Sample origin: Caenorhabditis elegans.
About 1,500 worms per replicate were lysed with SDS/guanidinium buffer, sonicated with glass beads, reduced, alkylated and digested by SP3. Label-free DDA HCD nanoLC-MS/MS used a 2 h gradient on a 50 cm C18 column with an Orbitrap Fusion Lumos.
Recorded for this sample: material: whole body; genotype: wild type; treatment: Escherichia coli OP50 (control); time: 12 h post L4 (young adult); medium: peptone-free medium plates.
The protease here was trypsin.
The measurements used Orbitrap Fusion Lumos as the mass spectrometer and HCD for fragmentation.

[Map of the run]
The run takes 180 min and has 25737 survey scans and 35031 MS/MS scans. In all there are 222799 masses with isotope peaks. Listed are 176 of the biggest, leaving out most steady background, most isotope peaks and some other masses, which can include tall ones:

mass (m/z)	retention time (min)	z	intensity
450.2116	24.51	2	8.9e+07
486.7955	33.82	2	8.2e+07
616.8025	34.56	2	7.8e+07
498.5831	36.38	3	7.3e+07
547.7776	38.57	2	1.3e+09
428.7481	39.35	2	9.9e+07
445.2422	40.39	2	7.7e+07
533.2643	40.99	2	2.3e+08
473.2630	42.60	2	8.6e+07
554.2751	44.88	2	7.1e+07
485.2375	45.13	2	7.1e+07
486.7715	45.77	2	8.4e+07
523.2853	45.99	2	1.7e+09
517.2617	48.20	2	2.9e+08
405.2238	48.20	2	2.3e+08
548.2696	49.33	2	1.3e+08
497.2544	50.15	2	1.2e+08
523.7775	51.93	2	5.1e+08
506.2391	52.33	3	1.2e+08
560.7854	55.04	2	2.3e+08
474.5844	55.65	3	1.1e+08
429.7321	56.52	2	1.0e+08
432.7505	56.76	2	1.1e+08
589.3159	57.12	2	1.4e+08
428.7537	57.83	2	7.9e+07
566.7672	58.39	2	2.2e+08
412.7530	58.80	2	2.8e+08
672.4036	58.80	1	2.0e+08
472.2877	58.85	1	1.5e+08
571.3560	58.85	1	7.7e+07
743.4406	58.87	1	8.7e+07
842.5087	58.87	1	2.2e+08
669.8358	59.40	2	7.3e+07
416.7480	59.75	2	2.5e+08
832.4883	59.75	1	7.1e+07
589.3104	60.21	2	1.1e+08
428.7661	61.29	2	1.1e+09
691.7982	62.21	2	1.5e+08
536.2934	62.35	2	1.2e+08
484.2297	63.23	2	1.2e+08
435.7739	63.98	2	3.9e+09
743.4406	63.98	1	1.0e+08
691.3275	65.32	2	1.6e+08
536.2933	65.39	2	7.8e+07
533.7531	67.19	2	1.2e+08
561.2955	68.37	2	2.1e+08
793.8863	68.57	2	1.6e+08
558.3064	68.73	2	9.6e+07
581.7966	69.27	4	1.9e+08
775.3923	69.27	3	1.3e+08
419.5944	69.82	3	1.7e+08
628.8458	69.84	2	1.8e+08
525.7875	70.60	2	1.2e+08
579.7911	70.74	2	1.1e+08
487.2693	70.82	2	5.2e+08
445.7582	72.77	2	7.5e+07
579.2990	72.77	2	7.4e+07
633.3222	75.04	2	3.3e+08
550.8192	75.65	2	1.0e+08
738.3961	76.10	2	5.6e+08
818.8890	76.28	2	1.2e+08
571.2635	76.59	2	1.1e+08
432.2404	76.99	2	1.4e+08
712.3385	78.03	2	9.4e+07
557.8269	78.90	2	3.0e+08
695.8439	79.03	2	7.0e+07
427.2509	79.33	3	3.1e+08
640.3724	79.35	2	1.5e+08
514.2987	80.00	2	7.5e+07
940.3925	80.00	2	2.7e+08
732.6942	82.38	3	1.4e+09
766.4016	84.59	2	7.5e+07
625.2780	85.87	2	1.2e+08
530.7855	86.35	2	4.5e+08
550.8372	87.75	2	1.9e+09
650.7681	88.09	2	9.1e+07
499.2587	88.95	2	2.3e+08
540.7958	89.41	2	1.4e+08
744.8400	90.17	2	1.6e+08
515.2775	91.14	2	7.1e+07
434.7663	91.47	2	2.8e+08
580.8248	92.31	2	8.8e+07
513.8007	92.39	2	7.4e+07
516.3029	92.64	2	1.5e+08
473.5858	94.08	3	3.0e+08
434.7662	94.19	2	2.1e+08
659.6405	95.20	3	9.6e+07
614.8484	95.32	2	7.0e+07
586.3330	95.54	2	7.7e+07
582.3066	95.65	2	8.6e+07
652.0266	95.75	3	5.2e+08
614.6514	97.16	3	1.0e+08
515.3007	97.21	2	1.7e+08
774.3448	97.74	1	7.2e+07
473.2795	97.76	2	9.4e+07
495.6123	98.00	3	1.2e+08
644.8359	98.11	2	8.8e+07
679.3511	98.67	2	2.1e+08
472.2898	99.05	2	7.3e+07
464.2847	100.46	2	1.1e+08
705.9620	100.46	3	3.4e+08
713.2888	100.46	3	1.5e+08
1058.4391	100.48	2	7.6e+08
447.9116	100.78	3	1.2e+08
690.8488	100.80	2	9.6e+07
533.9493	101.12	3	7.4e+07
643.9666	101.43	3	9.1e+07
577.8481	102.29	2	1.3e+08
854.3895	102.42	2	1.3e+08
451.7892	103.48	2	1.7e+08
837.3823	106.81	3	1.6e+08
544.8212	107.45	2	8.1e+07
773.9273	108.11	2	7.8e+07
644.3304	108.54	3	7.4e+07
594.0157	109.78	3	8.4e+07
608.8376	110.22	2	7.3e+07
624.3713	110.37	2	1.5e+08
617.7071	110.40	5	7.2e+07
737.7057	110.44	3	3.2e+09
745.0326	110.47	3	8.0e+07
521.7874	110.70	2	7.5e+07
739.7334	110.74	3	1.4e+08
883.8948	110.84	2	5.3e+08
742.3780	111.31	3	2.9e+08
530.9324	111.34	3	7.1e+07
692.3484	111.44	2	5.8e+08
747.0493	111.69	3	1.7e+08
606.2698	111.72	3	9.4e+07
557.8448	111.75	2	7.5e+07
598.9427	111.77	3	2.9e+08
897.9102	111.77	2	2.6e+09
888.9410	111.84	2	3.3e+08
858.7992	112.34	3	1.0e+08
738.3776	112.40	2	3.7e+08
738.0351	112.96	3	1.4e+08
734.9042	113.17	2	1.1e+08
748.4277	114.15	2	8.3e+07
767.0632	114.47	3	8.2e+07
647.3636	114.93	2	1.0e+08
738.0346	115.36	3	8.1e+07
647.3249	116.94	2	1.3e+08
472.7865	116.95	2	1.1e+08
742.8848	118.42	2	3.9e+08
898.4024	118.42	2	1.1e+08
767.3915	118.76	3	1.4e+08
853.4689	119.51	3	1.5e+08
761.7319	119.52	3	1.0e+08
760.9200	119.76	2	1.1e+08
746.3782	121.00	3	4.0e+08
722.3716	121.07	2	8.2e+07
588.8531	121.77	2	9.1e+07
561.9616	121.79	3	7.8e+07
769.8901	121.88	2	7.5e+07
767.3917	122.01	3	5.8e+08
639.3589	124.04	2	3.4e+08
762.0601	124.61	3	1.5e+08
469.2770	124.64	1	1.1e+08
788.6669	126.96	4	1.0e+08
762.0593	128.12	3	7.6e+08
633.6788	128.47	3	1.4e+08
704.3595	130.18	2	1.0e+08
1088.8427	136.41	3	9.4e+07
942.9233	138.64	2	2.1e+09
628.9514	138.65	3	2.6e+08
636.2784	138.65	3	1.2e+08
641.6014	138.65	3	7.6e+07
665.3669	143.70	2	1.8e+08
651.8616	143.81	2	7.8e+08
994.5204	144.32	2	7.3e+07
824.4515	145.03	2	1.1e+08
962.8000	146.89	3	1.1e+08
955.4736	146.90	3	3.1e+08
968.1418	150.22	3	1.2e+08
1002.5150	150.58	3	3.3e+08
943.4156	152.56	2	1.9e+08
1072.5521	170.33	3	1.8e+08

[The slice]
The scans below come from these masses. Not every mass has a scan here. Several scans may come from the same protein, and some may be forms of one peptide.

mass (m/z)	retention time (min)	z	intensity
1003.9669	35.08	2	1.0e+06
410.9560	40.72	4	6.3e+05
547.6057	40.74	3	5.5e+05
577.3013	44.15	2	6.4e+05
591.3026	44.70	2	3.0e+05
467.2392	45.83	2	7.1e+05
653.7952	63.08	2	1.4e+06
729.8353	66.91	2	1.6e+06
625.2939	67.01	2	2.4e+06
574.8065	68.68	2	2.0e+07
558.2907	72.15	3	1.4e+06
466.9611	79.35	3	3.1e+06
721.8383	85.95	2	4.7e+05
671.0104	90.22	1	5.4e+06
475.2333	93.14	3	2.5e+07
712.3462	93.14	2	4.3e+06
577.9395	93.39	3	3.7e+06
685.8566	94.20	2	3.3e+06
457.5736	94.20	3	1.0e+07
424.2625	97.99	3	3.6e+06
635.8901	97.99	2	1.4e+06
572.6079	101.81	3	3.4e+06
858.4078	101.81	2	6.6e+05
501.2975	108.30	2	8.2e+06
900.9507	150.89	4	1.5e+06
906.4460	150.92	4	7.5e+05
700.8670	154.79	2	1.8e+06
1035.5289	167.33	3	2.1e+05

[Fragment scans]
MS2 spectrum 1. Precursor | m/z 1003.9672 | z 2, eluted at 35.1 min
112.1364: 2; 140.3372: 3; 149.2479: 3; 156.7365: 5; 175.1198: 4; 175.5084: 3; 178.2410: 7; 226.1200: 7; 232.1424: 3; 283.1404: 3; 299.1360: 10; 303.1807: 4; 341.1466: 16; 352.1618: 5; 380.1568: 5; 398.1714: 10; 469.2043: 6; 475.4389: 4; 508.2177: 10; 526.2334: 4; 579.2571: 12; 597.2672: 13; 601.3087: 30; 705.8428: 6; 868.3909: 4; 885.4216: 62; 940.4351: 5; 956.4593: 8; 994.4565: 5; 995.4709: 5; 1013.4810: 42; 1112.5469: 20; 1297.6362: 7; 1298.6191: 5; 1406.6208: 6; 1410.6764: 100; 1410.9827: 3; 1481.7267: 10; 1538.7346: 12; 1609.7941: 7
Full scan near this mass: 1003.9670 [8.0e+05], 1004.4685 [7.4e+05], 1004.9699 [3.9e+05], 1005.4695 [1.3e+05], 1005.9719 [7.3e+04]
Leading candidate: [Delta:H(2)C(2)]-QQDANEC[Carbamidomethyl]LVSIM[Oxidation]SNVTR (40%); else another sequence or form (60%)
Protein: Ubiquitin carboxyl-terminal hydrolase 14 (usp-14, Q17361), if the peptide is right
Peak identities:
175.12  y1
283.14  b2
380.16  b3-H2O
398.17  b3
469.20  b4
995.47  parent-NH3^2
1538.73  y13
1609.79  y14

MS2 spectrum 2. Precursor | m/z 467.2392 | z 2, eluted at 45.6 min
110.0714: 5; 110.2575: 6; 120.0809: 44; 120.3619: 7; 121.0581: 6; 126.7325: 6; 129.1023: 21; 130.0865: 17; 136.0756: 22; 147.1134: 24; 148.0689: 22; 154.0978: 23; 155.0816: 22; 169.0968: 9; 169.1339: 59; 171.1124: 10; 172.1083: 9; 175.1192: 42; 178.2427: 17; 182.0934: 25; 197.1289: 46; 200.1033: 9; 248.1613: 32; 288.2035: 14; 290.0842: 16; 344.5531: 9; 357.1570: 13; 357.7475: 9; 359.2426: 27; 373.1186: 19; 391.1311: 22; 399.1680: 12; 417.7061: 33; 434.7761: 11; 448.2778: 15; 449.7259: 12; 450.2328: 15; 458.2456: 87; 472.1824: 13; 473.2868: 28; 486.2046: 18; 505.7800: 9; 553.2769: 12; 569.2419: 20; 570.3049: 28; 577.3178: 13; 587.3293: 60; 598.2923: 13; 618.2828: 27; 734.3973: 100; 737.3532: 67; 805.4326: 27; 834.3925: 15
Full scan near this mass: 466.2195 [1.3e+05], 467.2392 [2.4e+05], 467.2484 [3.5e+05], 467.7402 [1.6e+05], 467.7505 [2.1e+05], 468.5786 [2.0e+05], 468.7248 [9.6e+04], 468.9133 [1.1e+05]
Leading candidate: unknown

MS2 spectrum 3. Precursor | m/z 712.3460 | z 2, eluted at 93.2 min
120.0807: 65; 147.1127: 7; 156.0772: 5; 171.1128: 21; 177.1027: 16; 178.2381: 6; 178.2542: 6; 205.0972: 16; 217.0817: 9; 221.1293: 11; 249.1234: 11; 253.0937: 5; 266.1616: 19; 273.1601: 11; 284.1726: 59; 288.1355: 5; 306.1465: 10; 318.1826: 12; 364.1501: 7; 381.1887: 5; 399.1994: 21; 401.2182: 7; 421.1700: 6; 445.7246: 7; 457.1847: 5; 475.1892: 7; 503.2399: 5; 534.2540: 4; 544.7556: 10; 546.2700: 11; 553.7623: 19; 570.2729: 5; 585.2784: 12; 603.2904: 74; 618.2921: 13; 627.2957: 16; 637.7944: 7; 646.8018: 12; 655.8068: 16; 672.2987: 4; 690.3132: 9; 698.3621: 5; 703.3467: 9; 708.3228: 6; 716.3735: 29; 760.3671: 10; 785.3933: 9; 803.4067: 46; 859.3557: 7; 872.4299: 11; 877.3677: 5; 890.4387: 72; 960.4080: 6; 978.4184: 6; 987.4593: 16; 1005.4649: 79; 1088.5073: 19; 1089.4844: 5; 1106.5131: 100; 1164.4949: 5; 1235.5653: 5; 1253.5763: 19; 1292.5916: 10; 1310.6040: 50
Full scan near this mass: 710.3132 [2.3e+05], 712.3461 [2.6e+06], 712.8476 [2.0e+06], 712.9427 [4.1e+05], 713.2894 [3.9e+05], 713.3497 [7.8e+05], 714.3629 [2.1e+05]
Leading candidate: IGFTDSSIGFDHK (99%)
Protein: Probable S-adenosylmethionine synthase 1 (sams-1, O17680)
Peak identities:
120.08  imm. F
147.11  y1
171.11  b2
177.10  int. GF-CO
205.10  int. GF
217.08  int. TD
221.13  int. FT-CO
249.12  int. FT
253.09  int. DH
266.16  y2-H2O
284.17  y2
288.14  int. GFT-H2O
306.15  int. GFT
318.18  b3
364.15  int. FTD
381.19  y3-H2O
399.20  y3
401.22  b4-H2O
421.17  int. GFTD
445.72  y8^2
457.18  int. GFDH
503.24  y9^2
534.25  b5
544.76  y10-H2O^2
546.27  y4
553.76  y10^2
585.28  y5-H2O
603.29  y5
618.29  y11-H2O^2
627.30  y11^2
646.80  y12-H2O^2
655.81  y12^2
690.31  b7-H2O
698.36  y6-H2O
703.35  parent-H2O^2
708.32  b7
716.37  y6
785.39  y7-H2O
803.41  y7
872.43  y8-H2O
890.44  y8
987.46  y9-H2O
1005.46  y9
1088.51  y10-H2O
1089.48  y10-NH3
1106.51  y10
1235.57  y11-H2O
1253.58  y11
1292.59  y12-H2O
1310.60  y12

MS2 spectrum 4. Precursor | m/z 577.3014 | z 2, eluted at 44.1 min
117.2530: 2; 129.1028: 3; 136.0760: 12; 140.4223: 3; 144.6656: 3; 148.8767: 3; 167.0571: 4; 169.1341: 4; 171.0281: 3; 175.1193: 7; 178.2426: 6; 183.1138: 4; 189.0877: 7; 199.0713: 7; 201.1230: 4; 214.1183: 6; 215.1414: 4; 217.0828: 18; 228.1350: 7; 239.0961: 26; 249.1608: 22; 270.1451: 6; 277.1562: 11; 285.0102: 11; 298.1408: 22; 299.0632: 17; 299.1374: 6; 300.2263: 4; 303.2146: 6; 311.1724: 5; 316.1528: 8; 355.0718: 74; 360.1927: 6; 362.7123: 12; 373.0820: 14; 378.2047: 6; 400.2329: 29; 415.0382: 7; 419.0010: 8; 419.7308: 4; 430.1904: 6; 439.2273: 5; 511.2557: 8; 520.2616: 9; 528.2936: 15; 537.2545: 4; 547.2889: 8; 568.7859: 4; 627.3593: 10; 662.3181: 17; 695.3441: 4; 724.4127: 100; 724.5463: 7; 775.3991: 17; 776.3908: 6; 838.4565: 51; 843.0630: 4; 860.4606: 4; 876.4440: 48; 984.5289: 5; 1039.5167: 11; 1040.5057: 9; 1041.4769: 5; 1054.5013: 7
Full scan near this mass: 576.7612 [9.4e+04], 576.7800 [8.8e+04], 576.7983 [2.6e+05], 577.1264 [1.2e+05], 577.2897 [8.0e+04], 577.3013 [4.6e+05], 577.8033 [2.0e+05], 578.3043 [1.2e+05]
Leading candidate: DTVNPVQPQR (99%)
Protein: Ras-related protein Rab-10 (rab-10, Q94148)
Peak identities:
175.12  y1
189.09  a2
199.07  b2-H2O
217.08  b2
298.14  b3-H2O
311.17  int. VNP
316.15  b3
362.71  y6^2
400.23  y3
419.73  y7^2
430.19  b4
511.26  y4-NH3
528.29  y4
568.79  parent-NH3^2
627.36  y5
724.41  y6
838.46  y7

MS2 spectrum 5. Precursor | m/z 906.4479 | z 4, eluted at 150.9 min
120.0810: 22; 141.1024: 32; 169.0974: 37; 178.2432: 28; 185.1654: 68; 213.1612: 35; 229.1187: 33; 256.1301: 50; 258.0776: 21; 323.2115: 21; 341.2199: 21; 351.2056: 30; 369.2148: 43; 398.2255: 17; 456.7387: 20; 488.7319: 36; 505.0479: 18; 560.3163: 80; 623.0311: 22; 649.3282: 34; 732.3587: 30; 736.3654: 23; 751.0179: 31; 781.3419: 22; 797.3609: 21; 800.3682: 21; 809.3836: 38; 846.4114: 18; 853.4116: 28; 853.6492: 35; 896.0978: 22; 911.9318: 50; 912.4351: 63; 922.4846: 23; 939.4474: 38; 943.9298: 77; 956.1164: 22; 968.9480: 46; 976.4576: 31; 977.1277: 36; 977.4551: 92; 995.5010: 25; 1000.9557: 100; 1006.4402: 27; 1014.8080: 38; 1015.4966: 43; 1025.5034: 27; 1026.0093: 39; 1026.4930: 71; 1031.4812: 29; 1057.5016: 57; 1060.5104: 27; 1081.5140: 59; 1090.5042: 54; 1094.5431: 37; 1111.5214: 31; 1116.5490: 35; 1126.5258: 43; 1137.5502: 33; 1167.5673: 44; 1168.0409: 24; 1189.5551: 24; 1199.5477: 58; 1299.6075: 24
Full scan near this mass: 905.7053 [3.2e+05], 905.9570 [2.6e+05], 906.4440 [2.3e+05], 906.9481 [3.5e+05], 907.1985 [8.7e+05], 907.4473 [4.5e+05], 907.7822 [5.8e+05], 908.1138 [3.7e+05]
Leading candidate: unassigned

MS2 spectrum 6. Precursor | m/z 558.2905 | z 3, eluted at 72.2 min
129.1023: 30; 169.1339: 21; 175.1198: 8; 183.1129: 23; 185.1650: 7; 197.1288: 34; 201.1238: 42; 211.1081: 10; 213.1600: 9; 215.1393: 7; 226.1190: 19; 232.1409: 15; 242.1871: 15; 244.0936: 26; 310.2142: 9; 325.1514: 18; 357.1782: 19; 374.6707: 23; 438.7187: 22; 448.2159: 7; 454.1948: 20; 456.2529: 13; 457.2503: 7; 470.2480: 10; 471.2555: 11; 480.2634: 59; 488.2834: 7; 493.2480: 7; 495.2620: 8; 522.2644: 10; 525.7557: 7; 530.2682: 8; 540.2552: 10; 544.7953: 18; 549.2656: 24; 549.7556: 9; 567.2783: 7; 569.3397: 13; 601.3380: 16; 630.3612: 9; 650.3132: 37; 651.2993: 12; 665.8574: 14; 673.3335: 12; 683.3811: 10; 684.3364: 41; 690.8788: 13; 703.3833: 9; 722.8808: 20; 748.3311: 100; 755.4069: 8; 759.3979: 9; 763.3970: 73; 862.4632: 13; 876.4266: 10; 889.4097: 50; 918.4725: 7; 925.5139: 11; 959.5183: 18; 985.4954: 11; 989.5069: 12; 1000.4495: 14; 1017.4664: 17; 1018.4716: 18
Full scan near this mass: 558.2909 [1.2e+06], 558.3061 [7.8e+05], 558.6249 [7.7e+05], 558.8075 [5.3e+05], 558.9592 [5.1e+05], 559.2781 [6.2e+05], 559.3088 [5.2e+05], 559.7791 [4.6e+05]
Leading candidate: EVNELVLKPAEEM[Oxidation]R (99%)
Protein: Ubiquitin carboxyl-terminal hydrolase 14 (usp-14, Q17361)
Peak identities:
175.12  y1
201.12  a2
211.11  b2-H2O
325.15  b3-H2O
357.18  int. NEL
374.67  y6^2
438.72  y7^2
454.19  b4-H2O
495.26  y8^2
544.80  y9^2
567.28  b5-H2O
569.34  y10-CH4SO^2
601.34  y10^2
665.86  y11^2
684.34  y6-CH4SO
690.88  y12-CH4SO^2
722.88  y12^2
748.33  y6
876.43  y7
925.51  y8-CH4SO
989.51  y8

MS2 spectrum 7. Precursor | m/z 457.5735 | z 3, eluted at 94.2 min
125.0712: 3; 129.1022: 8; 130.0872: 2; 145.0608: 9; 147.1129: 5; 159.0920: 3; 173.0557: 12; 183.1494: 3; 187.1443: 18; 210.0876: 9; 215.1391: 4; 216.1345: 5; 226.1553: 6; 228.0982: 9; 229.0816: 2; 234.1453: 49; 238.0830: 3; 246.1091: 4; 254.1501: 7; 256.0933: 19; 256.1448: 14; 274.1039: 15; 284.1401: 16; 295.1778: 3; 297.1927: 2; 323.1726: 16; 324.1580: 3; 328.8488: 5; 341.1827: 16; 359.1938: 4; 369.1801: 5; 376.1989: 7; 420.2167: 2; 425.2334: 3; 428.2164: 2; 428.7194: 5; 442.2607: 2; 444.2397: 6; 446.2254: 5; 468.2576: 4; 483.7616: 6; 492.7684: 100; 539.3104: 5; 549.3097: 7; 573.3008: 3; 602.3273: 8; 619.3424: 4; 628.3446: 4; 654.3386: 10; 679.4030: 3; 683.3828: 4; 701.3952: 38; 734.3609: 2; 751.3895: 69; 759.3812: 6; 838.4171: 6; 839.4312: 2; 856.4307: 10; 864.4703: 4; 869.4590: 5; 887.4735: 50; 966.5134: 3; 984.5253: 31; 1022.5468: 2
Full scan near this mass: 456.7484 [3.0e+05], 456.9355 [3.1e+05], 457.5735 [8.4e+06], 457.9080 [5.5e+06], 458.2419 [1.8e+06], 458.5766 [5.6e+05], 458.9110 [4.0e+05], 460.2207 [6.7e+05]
Leading candidate: N[Deamidated]GTLPWVRPDSK (99%)
Protein: Probable S-adenosylmethionine synthase 1 (sams-1, O17680)
Peak identities:
129.10  y1-H2O
130.09  y1-NH3
145.06  a2
147.11  y1
159.09  imm. W
173.06  b2
187.14  int. TL-CO
215.14  int. TL
216.13  y2-H2O
234.15  y2
246.11  a3
256.09  b3-H2O
256.14  int. PW-CO
274.10  b3
284.14  int. PW
369.18  b4-H2O
428.22  y4-H2O
444.24  y7^2
446.23  y4
468.26  int. VRPD
483.76  y8-H2O^2
492.77  y8^2
539.31  int. PWVR
549.31  y9^2
602.33  y5
619.34  y11-H2O^2
628.34  y11^2
683.38  y6-H2O
701.40  y6
751.39  int. PWVRPD
869.46  y7-H2O
887.47  y7
966.51  y8-H2O
984.53  y8
1022.55  b9

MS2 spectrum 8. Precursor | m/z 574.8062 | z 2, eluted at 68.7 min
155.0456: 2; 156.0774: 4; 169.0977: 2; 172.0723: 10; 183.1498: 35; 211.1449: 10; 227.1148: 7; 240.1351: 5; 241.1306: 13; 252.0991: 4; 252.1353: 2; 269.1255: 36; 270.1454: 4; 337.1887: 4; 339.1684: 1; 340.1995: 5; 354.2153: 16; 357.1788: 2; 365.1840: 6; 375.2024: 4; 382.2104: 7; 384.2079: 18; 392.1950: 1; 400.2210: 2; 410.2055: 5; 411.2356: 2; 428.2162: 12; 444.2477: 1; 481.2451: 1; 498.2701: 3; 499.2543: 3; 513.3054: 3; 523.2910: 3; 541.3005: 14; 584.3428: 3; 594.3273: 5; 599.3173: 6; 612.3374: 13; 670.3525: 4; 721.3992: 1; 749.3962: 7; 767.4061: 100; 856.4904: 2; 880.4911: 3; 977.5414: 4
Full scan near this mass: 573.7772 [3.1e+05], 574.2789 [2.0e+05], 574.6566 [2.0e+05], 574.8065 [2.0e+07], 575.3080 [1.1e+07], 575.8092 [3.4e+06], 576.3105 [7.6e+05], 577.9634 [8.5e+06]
Leading candidate: GNPIPATSAIAH (99%)
Protein: Probable S-adenosylmethionine synthase 1 (sams-1, O17680)
Peak identities:
155.05  b2-NH3
156.08  y1
169.10  int. PA
172.07  b2
183.15  int. PI-CO
211.14  int. PI
227.11  y2
241.13  a3
252.10  b3-NH3
252.14  int. PAT-H2O
269.13  b3
270.15  int. PAT
340.20  y3
354.22  a4
357.18  int. PATS
365.18  b4-NH3
375.20  y8-H2O^2
382.21  b4
384.21  y8^2
411.24  y4
428.22  int. PATSA
498.27  y5
541.30  int. PATSAI
599.32  y6
670.35  y7
749.40  y8-H2O
767.41  y8
880.49  y9
977.54  y10

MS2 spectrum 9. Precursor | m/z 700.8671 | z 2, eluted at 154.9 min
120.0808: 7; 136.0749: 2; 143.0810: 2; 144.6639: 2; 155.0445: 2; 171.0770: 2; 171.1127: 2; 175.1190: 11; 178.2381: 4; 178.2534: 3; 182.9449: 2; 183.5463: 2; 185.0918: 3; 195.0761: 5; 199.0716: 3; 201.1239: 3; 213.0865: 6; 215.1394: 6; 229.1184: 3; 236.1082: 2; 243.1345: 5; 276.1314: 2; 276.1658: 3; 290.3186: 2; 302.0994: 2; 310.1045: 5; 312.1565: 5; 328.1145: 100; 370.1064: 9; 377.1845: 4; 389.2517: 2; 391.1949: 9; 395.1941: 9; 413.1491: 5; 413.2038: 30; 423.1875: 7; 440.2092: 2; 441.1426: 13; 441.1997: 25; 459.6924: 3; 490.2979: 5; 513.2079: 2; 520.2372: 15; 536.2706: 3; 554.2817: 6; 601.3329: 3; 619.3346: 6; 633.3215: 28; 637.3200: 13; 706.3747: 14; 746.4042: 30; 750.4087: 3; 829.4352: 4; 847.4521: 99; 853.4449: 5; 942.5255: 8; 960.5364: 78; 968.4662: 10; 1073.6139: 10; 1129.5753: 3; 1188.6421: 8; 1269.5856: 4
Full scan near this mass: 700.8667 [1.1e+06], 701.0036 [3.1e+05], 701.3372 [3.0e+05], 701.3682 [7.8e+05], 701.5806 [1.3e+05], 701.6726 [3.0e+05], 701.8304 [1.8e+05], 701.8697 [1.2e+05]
Leading candidate: [Delta:H(2)C(2)]-EGDILTLLESER (80%); else another sequence or form (20%)
Protein: Small ribosomal subunit protein eS28 (rps-28, Q95Y04), if the peptide is right
Peak identities:
175.12  y1
185.09  a2
195.08  b2-H2O
201.12  int. DI-CO
213.09  b2
215.14  int. LT
229.12  int. DI
243.13  int. LE
310.10  b3-H2O
328.11  b3
391.19  y3
413.20  a4
423.19  b4-H2O
441.20  b4
520.24  y4
536.27  b5-H2O
554.28  b5
633.32  y5
637.32  b6-H2O
746.40  y6
750.41  b7-H2O
829.44  y7-H2O
847.45  y7
942.53  y8-H2O
960.54  y8
1073.61  y9
1188.64  y10

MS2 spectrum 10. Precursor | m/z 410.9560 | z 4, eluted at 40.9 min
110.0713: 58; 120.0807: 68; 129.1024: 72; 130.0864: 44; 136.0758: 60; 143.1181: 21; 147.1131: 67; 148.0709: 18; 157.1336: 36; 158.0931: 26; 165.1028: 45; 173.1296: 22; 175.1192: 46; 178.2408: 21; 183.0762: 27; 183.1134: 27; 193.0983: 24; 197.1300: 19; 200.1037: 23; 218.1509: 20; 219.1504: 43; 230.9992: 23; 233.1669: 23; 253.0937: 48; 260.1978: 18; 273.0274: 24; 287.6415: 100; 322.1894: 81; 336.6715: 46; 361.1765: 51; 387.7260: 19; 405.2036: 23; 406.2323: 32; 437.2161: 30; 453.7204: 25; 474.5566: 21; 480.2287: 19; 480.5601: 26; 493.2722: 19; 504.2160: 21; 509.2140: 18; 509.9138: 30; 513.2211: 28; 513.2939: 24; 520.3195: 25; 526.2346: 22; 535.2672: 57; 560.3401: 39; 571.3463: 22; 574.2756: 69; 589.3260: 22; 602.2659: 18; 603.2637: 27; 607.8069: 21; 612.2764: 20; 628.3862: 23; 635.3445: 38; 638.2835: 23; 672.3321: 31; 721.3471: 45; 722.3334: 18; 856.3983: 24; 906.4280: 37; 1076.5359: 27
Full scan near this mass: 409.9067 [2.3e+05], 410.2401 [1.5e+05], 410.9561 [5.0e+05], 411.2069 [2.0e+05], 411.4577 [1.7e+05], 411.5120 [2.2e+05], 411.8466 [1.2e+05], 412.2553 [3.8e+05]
Leading candidate: IAQDHGISFHETSAK (99%)
Protein: Ras-related protein Rab-10 (rab-10, Q94148)
Peak identities:
110.07  imm. H
120.08  imm. F
129.10  y1-H2O
130.09  y1-NH3
147.11  y1
157.13  a2
218.15  y2
336.67  y6^2
405.20  y11^3
406.23  y4
453.72  y8^2
509.91  y14^3
535.27  y5
672.33  y6
906.43  y8
1076.54  y10

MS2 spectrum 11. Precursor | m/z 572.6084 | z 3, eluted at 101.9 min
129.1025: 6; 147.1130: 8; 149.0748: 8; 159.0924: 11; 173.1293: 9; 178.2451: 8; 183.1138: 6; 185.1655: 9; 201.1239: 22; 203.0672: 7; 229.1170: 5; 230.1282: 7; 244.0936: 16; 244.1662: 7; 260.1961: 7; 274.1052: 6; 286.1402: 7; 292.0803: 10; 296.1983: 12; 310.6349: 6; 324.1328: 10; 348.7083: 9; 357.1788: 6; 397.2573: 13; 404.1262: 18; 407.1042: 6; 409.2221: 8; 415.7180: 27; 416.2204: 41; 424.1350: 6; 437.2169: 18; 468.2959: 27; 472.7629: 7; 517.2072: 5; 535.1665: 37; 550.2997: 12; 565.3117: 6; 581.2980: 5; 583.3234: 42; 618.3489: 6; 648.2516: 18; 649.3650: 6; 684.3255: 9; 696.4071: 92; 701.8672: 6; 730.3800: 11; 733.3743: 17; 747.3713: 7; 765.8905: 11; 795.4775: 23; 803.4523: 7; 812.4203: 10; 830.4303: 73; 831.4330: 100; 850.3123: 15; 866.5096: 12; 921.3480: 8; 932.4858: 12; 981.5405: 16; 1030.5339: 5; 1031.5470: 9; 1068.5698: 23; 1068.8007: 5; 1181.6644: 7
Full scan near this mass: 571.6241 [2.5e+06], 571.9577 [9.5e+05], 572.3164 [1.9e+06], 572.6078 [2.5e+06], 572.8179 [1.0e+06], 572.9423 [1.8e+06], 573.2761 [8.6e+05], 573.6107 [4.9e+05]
Leading candidate: MC[Carbamidomethyl]DQISDAVLDAHLK (99%)
Protein: Probable S-adenosylmethionine synthase 1 (sams-1, O17680)
Peak identities:
129.10  y1-H2O
147.11  y1
260.20  y2
274.11  int. SDA
286.14  int. DAV
292.08  b2
324.13  int. DAH
348.71  y6^2
357.18  int. DQI
397.26  y3
404.13  int. C[Carbamidomethyl]DQ
407.10  b3
437.22  int. LDAH
468.30  y4
517.21  int. C[Carbamidomethyl]DQI
535.17  b4
565.31  y5-H2O
583.32  y5
648.25  b5
696.41  y6
795.48  y7
850.31  b7
866.51  y8
921.35  b8
981.54  y9
1068.57  y10
1181.66  y11

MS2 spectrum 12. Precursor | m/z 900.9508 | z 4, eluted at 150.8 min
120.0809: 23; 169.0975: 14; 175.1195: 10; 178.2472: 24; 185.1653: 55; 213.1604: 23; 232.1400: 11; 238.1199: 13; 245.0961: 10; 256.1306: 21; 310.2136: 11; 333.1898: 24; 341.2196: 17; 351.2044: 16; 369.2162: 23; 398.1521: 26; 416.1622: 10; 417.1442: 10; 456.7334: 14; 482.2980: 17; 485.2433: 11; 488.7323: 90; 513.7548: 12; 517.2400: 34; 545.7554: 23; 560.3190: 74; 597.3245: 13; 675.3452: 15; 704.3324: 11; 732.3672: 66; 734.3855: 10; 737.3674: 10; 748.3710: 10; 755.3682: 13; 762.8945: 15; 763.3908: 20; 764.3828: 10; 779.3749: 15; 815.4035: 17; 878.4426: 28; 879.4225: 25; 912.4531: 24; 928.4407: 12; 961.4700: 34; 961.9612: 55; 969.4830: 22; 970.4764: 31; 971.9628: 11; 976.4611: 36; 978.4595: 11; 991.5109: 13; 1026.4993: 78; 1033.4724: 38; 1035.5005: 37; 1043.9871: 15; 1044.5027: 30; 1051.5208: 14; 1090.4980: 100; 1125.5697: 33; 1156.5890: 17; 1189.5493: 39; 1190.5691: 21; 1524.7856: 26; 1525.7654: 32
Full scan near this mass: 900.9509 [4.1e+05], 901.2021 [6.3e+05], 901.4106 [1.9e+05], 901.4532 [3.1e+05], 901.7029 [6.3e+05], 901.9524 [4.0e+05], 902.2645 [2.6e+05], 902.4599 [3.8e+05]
Leading candidate: VIPASLLDESTVFHINPC[Carbamidomethyl]GTFIVGGPM[Oxidation]GDAGVTGR (90%)
Protein: Probable S-adenosylmethionine synthase 1 (sams-1, O17680)
Peak identities:
120.08  imm. F
169.10  int. PA
175.12  y1
185.17  a2
213.16  b2
232.14  y2
238.12  int. PAS-H2O
245.10  int. PM[Oxidation]
256.13  int. PAS
310.21  b3
333.19  y3
369.22  int. IPAS
416.16  int. PC[Carbamidomethyl]GT
417.14  int. PM[Oxidation]GD
456.73  y10-CH4SO^2
482.30  int. PASLL
485.24  y11-CH4SO^2
488.73  y10^2
513.75  y12-CH4SO^2
517.24  y11^2
545.76  y12^2
560.32  y6
597.32  int. PASLLD
675.35  y7
732.37  y8
815.40  y9-CH4SO
912.45  y10-CH4SO
969.48  y11-CH4SO
976.46  y10
1026.50  y12-CH4SO
1033.47  y11
1090.50  y12
1125.57  y13-CH4SO
1189.55  y13

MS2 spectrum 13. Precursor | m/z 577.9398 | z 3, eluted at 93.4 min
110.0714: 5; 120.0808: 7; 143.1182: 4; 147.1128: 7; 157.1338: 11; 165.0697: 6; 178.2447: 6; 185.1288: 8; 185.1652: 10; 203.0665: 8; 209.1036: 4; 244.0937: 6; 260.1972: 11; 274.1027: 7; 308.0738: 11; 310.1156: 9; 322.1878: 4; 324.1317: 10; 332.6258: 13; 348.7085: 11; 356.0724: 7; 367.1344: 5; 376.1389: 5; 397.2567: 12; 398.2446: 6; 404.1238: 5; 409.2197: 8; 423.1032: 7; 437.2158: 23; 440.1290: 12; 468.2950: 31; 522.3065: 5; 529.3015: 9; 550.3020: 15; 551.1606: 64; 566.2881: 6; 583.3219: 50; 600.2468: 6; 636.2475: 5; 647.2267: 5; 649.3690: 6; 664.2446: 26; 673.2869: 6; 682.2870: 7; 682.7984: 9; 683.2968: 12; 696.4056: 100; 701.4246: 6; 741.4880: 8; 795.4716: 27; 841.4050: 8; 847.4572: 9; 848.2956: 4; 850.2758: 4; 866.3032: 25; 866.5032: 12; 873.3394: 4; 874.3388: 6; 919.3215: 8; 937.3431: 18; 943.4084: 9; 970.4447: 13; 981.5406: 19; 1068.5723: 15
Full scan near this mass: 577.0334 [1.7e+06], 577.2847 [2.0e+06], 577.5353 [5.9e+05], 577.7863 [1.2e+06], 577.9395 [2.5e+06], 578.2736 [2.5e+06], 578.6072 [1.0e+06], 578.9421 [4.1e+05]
Relative to scan 11, the neutral mass is about 15.99 Da heavier. The peaks in common include scan 11's y4, y5, y6, y6^2, y7, y8, y9 and y10. Moved by the same mass: scan 11's b2 to 308.07, b3 to 423.10, b4 to 551.16, b5 to 664.24, b7 to 866.30.
Leading candidate: M[Oxidation]C[Carbamidomethyl]DQISDAVLDAHLK (99%)
Protein: Probable S-adenosylmethionine synthase 1 (sams-1, O17680)
Peak identities:
110.07  imm. H
147.11  y1
203.07  int. SD
209.10  int. AH
244.09  int. DQ
260.20  y2
274.10  int. SDA
308.07  b2
322.19  int. AHL
324.13  int. DAH
348.71  y6^2
397.26  y3
398.24  y7^2
404.12  int. C[Carbamidomethyl]DQ
423.10  b3
437.22  int. LDAH
468.30  y4
551.16  b4
583.32  y5
600.25  b5-CH4SO
636.25  a5
664.24  b5
696.41  y6
795.47  y7
848.30  b7-H2O
866.30  b7
866.50  y8
873.34  b8-CH4SO
919.32  b8-H2O
937.34  b8
981.54  y9
1068.57  y10

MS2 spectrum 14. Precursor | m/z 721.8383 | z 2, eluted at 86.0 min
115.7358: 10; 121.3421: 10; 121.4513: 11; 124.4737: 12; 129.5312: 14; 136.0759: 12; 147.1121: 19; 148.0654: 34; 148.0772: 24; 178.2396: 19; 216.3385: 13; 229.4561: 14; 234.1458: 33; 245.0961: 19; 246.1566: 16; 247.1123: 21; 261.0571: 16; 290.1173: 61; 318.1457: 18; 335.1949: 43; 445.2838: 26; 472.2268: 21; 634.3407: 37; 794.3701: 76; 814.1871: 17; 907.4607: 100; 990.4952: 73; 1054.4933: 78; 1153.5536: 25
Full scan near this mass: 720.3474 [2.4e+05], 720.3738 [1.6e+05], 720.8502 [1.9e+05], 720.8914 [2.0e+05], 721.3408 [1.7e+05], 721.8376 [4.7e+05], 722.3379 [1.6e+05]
Leading candidate: TGMVM[Oxidation]LC[Carbamidomethyl]GEITSK (99%)
Protein: Probable S-adenosylmethionine synthase 1 (sams-1, O17680)
Peak identities:
147.11  y1
234.15  y2
247.11  int. VM[Oxidation]
290.12  b3
335.19  y3
472.23  b5-CH4SO
634.34  y6
794.37  y7
907.46  y8
990.50  y9-CH4SO
1054.49  y9
1153.55  y10

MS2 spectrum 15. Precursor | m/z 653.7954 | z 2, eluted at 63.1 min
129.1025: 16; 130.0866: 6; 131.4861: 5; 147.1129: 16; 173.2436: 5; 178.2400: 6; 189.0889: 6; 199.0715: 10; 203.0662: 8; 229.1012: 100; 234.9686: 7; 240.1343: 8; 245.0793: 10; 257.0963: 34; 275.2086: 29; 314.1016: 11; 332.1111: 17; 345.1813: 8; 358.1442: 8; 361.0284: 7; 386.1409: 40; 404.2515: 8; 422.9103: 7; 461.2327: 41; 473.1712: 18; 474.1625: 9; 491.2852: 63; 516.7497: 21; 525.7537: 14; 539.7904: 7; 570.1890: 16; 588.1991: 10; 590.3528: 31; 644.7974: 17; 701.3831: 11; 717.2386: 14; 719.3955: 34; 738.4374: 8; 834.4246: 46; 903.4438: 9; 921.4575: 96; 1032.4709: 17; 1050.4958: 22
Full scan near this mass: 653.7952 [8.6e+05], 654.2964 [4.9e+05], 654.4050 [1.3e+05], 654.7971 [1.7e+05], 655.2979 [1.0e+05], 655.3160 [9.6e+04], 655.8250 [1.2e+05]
Leading candidate: C[Pyro-carbamidomethyl]LESDEVSEKK (75%); else another sequence or form (25%)
Protein: Ubiquitin carboxyl-terminal hydrolase 14 (usp-14, Q17361), if the peptide is right
Peak identities:
129.10  y1-H2O
130.09  y1-NH3
147.11  y1
203.07  int. SD
229.10  a2
245.08  int. DE
257.10  b2
275.21  y2
314.10  int. ESD-H2O
332.11  int. ESD
358.14  a3
386.14  b3
404.25  y3
461.23  y8^2
473.17  b4
491.29  y4
516.75  y9-H2O^2
525.75  y9^2
570.19  b5-H2O
588.20  b5
590.35  y5
644.80  parent-H2O^2
701.38  y6-H2O
717.24  b6
719.40  y6
834.42  y7
903.44  y8-H2O
921.46  y8
1050.50  y9

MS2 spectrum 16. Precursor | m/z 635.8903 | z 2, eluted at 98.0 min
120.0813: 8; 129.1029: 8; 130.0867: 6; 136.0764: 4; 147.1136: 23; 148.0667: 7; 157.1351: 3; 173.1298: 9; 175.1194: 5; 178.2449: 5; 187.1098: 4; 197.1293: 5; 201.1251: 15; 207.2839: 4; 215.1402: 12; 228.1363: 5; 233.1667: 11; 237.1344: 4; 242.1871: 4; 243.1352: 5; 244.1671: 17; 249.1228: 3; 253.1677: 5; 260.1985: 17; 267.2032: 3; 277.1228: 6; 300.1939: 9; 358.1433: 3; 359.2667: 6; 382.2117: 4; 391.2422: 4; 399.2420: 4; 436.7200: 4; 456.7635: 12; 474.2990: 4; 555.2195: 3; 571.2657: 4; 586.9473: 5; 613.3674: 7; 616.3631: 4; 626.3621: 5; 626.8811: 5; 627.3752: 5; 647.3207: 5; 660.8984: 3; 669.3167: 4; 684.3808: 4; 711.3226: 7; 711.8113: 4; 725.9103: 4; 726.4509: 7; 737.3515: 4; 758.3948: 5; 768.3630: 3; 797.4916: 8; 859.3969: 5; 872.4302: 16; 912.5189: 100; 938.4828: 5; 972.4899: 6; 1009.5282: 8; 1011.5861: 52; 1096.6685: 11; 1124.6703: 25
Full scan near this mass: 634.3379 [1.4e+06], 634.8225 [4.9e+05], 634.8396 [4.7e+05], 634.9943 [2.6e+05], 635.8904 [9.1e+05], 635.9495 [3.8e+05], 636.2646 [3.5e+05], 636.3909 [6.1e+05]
Leading candidate: LRETILADVIK (99%)
Protein: Probable S-adenosylmethionine synthase 1 (sams-1, O17680)
Peak identities:
129.10  y1-H2O
130.09  y1-NH3
147.11  y1
197.13  int. TI-H2O
215.14  int. TI
242.19  y2-H2O
253.17  b2-NH3
260.20  y2
359.27  y3
382.21  b3-NH3
399.24  b3
456.76  b8^2
474.30  y4
613.37  b5
626.88  parent-H2O^2
627.38  parent-NH3^2
726.45  b6
797.49  b7
912.52  b8
1011.59  b9
1124.67  b10

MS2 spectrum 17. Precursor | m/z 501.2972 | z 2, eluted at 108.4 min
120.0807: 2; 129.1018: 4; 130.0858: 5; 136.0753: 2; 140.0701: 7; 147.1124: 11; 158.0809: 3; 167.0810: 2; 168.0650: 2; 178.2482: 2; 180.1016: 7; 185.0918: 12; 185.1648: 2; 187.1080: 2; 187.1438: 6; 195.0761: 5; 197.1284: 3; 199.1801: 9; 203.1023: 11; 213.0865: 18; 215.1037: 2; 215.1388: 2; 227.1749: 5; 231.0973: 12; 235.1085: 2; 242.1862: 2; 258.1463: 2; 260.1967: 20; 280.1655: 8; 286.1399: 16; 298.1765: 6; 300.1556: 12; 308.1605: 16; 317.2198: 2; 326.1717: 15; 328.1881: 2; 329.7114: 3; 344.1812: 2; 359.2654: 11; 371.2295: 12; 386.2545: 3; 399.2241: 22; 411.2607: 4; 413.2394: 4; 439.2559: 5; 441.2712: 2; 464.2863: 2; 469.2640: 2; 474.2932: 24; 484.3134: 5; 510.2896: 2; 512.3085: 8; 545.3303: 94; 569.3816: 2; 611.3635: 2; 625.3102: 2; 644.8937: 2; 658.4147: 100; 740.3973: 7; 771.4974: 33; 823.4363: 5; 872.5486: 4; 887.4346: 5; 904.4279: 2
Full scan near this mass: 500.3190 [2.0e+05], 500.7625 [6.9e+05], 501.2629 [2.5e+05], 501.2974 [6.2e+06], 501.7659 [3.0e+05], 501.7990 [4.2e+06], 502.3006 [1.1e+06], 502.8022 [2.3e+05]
Compared with scan 16, the neutral mass is about 269.19 Da lighter. The peaks in common include that scan's y1, y2, y3 and y4. Moved by the same mass: that scan's b5 to 344.18 (b3 here).
Leading candidate: ETILADVIK (99%)
Protein: Probable S-adenosylmethionine synthase 1 (sams-1, O17680)
Peak identities:
129.10  y1-H2O
130.09  y1-NH3
147.11  y1
187.11  int. DV-CO
187.14  int. TI-CO
197.13  int. TI-H2O
199.18  int. IL-CO
203.10  a2
213.09  b2-H2O
215.10  int. DV
215.14  int. TI
227.17  int. IL
231.10  b2
242.19  y2-H2O
260.20  y2
286.14  int. ADV
300.16  int. LAD
326.17  b3-H2O
328.19  int. DVI
329.71  y6^2
344.18  b3
359.27  y3
386.25  y7^2
399.22  int. LADV
413.24  int. ILAD
439.26  b4-H2O
474.29  y4
510.29  b5-H2O
545.33  y5
658.41  y6
771.50  y7
872.55  y8

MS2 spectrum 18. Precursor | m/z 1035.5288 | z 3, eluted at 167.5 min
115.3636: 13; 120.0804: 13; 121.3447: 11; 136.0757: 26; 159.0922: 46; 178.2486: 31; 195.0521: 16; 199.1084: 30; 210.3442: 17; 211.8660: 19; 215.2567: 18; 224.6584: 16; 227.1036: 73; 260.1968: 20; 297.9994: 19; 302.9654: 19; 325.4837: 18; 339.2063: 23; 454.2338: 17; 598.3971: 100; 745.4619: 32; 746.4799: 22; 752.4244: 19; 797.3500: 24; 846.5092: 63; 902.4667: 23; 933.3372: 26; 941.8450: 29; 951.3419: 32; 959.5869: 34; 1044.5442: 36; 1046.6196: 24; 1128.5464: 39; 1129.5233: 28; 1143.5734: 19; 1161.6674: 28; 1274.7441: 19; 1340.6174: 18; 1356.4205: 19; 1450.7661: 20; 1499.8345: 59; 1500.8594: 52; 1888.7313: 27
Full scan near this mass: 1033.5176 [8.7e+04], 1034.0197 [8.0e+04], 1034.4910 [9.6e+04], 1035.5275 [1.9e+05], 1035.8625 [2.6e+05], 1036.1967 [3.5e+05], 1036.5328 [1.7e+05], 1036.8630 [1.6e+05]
Leading candidate: TGFN[Deamidated]GPPGITNAWYQPELNSITFPAGILK (75%); else TGFNGPPGITN[Deamidated]AWYQPELNSITFPAGILK (10%); else another sequence or form (15%)
The site of the modification is ambiguous.
Protein: Peptidase_M13_N domain-containing protein (nep-17, O45569)
Peak identities, taking the likeliest candidate:
120.08  imm. F
136.08  imm. Y
159.09  imm. W
260.20  y2
598.40  y6
745.46  y7
846.51  y8
959.59  y9
1046.62  y10
1128.55  b12
1499.83  y14

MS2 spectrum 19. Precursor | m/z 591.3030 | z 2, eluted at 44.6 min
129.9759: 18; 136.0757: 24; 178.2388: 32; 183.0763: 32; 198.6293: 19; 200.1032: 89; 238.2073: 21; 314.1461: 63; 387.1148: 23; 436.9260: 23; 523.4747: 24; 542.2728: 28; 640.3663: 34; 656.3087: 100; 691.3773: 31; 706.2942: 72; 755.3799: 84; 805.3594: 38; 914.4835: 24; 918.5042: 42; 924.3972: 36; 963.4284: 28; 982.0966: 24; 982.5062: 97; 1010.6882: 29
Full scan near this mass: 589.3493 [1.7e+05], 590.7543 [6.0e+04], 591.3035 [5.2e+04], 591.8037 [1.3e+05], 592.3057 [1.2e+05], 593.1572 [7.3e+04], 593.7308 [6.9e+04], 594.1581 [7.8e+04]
Leading candidate: AQNLVYM[Oxidation]AQK (90%)
Protein: Peptidase_M13_N domain-containing protein (nep-17, O45569)
Peak identities:
136.08  imm. Y
183.08  b2-NH3
200.10  b2
314.15  b3
656.31  y5
691.38  y6-CH4SO
755.38  y6
918.50  y8-CH4SO
982.51  y8

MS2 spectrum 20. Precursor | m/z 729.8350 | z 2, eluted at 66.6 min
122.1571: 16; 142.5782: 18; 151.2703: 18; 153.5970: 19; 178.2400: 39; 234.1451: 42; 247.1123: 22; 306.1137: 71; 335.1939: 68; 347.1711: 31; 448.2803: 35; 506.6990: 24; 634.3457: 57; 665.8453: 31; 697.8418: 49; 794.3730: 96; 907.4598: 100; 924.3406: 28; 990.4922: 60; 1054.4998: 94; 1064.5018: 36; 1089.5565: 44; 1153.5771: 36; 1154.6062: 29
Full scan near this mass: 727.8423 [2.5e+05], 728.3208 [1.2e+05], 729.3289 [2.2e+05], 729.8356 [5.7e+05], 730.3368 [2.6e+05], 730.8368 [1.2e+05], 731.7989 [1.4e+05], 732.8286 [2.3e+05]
Against scan 14, this peptide measures about 15.99 Da heavier. The peaks in common include that scan's y2, y3, y6, y7, y8, y9 and y10. Moved by the same mass: scan 14's b3 to 306.11.
Leading candidate: TGM[Oxidation]VM[Oxidation]LC[Carbamidomethyl]GEITSK (99%)
Protein: Probable S-adenosylmethionine synthase 1 (sams-1, O17680)
Peak identities:
234.15  y2
247.11  int. M[Oxidation]V
306.11  b3
335.19  y3
448.28  y4
634.35  y6
697.84  parent-CH4SO^2
794.37  y7
907.46  y8
990.49  y9-CH4SO
1054.50  y9
1153.58  y10

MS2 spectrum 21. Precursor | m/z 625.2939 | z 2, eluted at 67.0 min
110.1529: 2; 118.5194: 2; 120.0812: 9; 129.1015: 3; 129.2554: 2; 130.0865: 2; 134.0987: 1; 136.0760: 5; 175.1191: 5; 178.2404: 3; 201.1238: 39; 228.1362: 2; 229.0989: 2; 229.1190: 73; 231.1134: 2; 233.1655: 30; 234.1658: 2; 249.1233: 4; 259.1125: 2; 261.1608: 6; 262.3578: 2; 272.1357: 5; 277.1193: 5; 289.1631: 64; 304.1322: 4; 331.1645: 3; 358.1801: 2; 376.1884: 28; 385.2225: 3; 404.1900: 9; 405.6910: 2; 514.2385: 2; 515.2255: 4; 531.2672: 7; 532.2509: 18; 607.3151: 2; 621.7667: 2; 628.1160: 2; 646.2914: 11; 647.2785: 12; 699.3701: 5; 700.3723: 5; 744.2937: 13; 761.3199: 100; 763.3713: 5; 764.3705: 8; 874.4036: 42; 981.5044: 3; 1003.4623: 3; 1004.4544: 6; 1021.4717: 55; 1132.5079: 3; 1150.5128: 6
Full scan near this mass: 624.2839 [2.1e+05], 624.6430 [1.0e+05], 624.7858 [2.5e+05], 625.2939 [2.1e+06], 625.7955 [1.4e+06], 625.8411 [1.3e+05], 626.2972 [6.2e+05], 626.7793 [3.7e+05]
Leading candidate: VEFINDQN[Deamidated]NR (99%)
Protein: Small ribosomal subunit protein eS28 (rps-28, Q95Y04)
Peak identities:
120.08  imm. F
175.12  y1
201.12  a2
228.14  int. IN
229.12  b2
233.17  int. FI-CO
249.12  int. EF-CO
261.16  int. FI
272.14  y2-NH3
277.12  int. EF
289.16  y2
358.18  b3-H2O
376.19  b3
404.19  y3
514.24  y4-H2O
515.23  y4-NH3
532.25  y4
647.28  y5
744.29  y6-NH3
761.32  y6
874.40  y7
1003.46  y8-H2O
1004.45  y8-NH3
1021.47  y8
1132.51  y9-H2O
1150.51  y9

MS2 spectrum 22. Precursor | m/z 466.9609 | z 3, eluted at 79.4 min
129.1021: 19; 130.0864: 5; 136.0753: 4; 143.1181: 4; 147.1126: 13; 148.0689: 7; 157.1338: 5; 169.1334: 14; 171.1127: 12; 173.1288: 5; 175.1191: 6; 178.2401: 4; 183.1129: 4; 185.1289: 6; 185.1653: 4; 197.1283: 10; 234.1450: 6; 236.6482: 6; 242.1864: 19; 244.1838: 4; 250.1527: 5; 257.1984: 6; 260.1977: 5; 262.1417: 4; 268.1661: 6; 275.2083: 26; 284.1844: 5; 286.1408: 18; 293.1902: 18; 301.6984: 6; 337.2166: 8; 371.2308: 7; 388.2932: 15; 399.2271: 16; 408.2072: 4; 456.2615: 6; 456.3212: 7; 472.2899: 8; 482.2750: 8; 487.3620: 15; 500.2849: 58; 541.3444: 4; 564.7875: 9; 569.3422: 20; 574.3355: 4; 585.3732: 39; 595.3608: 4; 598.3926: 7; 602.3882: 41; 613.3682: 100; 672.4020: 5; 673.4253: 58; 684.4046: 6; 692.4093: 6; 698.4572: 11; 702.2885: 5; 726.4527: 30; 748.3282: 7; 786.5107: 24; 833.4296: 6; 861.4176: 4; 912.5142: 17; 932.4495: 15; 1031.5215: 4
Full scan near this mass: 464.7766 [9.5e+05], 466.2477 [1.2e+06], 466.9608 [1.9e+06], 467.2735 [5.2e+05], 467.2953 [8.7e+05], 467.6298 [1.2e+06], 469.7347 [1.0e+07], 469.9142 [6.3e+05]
Relative to scan 16, this peptide measures about 128.09 Da heavier. Recurring here: scan 16's b5, b6, b8 and y1. Shifted by that mass: that scan's y2 to 388.29 (y3 here), y3 to 487.36 (y4 here), y4 to 602.39 (y5 here).
Leading candidate: LRETILADVIKK (99%)
Protein: Probable S-adenosylmethionine synthase 1 (sams-1, O17680)
Peak identities:
129.10  y1-H2O
130.09  y1-NH3
147.11  y1
157.13  int. LA-CO
185.13  int. LA
242.19  int. IK
244.18  y4^2
257.20  y2-H2O
275.21  y2
286.14  int. ADV
301.70  y5^2
337.22  y6^2
388.29  y3
399.23  int. LADV
472.29  a4
482.28  b4-H2O
487.36  y4
500.28  b4
585.37  a5
595.36  b5-H2O
602.39  y5
613.37  b5
673.43  y6
698.46  a6
726.45  b6
786.51  y7
912.51  b8

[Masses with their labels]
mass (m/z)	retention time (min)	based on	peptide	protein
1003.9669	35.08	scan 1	[Delta:H(2)C(2)]-QQDANEC[Carbamidomethyl]LVSIM[Oxidation]SNVTR (only a guess)	usp-14, if the peptide is right
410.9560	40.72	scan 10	IAQDHGISFHETSAK	rab-10
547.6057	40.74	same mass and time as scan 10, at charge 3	IAQDHGISFHETSAK	rab-10
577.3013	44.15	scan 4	DTVNPVQPQR	rab-10
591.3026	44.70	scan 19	AQNLVYM[Oxidation]AQK	nep-17
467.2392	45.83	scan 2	no label	-
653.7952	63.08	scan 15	C[Pyro-carbamidomethyl]LESDEVSEKK (uncertain)	usp-14, if the peptide is right
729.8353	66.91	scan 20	TGM[Oxidation]VM[Oxidation]LC[Carbamidomethyl]GEITSK	sams-1
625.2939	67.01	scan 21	VEFINDQN[Deamidated]NR	rps-28
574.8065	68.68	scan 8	GNPIPATSAIAH	sams-1
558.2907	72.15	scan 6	EVNELVLKPAEEM[Oxidation]R	usp-14
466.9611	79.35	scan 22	LRETILADVIKK	sams-1
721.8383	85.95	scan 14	TGMVM[Oxidation]LC[Carbamidomethyl]GEITSK	sams-1
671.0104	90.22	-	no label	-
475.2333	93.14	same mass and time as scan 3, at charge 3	IGFTDSSIGFDHK	sams-1
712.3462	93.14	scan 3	IGFTDSSIGFDHK	sams-1
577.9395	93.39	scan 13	M[Oxidation]C[Carbamidomethyl]DQISDAVLDAHLK	sams-1
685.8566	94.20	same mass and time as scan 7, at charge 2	N[Deamidated]GTLPWVRPDSK	sams-1
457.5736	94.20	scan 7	N[Deamidated]GTLPWVRPDSK	sams-1
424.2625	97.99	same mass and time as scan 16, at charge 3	LRETILADVIK	sams-1
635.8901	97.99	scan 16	LRETILADVIK	sams-1
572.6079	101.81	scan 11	MC[Carbamidomethyl]DQISDAVLDAHLK	sams-1
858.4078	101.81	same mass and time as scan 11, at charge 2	MC[Carbamidomethyl]DQISDAVLDAHLK	sams-1
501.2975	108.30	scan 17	ETILADVIK	sams-1
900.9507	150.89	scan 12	VIPASLLDESTVFHINPC[Carbamidomethyl]GTFIVGGPM[Oxidation]GDAGVTGR	sams-1
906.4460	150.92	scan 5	no label	-
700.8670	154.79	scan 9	[Delta:H(2)C(2)]-EGDILTLLESER (uncertain)	rps-28, if the peptide is right
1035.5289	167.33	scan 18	TGFN[Deamidated]GPPGITNAWYQPELNSITFPAGILK (site uncertain)	nep-17

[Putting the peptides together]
- Scans 3, 7, 8, 11, 12, 13, 14, 16, 17, 20 and 22: 9 peptides of Probable S-adenosylmethionine synthase 1 (sams-1, O17680). These scans cover residues 20-34, 49-61, 77-89, 157-168, 205-251 and 392-403 of its 403 residues.
- Scans 4 and 10: 2 peptides of Ras-related protein Rab-10 (rab-10, Q94148). These scans cover residues 140-154 and 184-193 of its 201 residues.
- Scans 18 and 19: 2 peptides of Peptidase_M13_N domain-containing protein (nep-17, O45569). These scans cover residues 609-637 and 909-918 of its 1589 residues.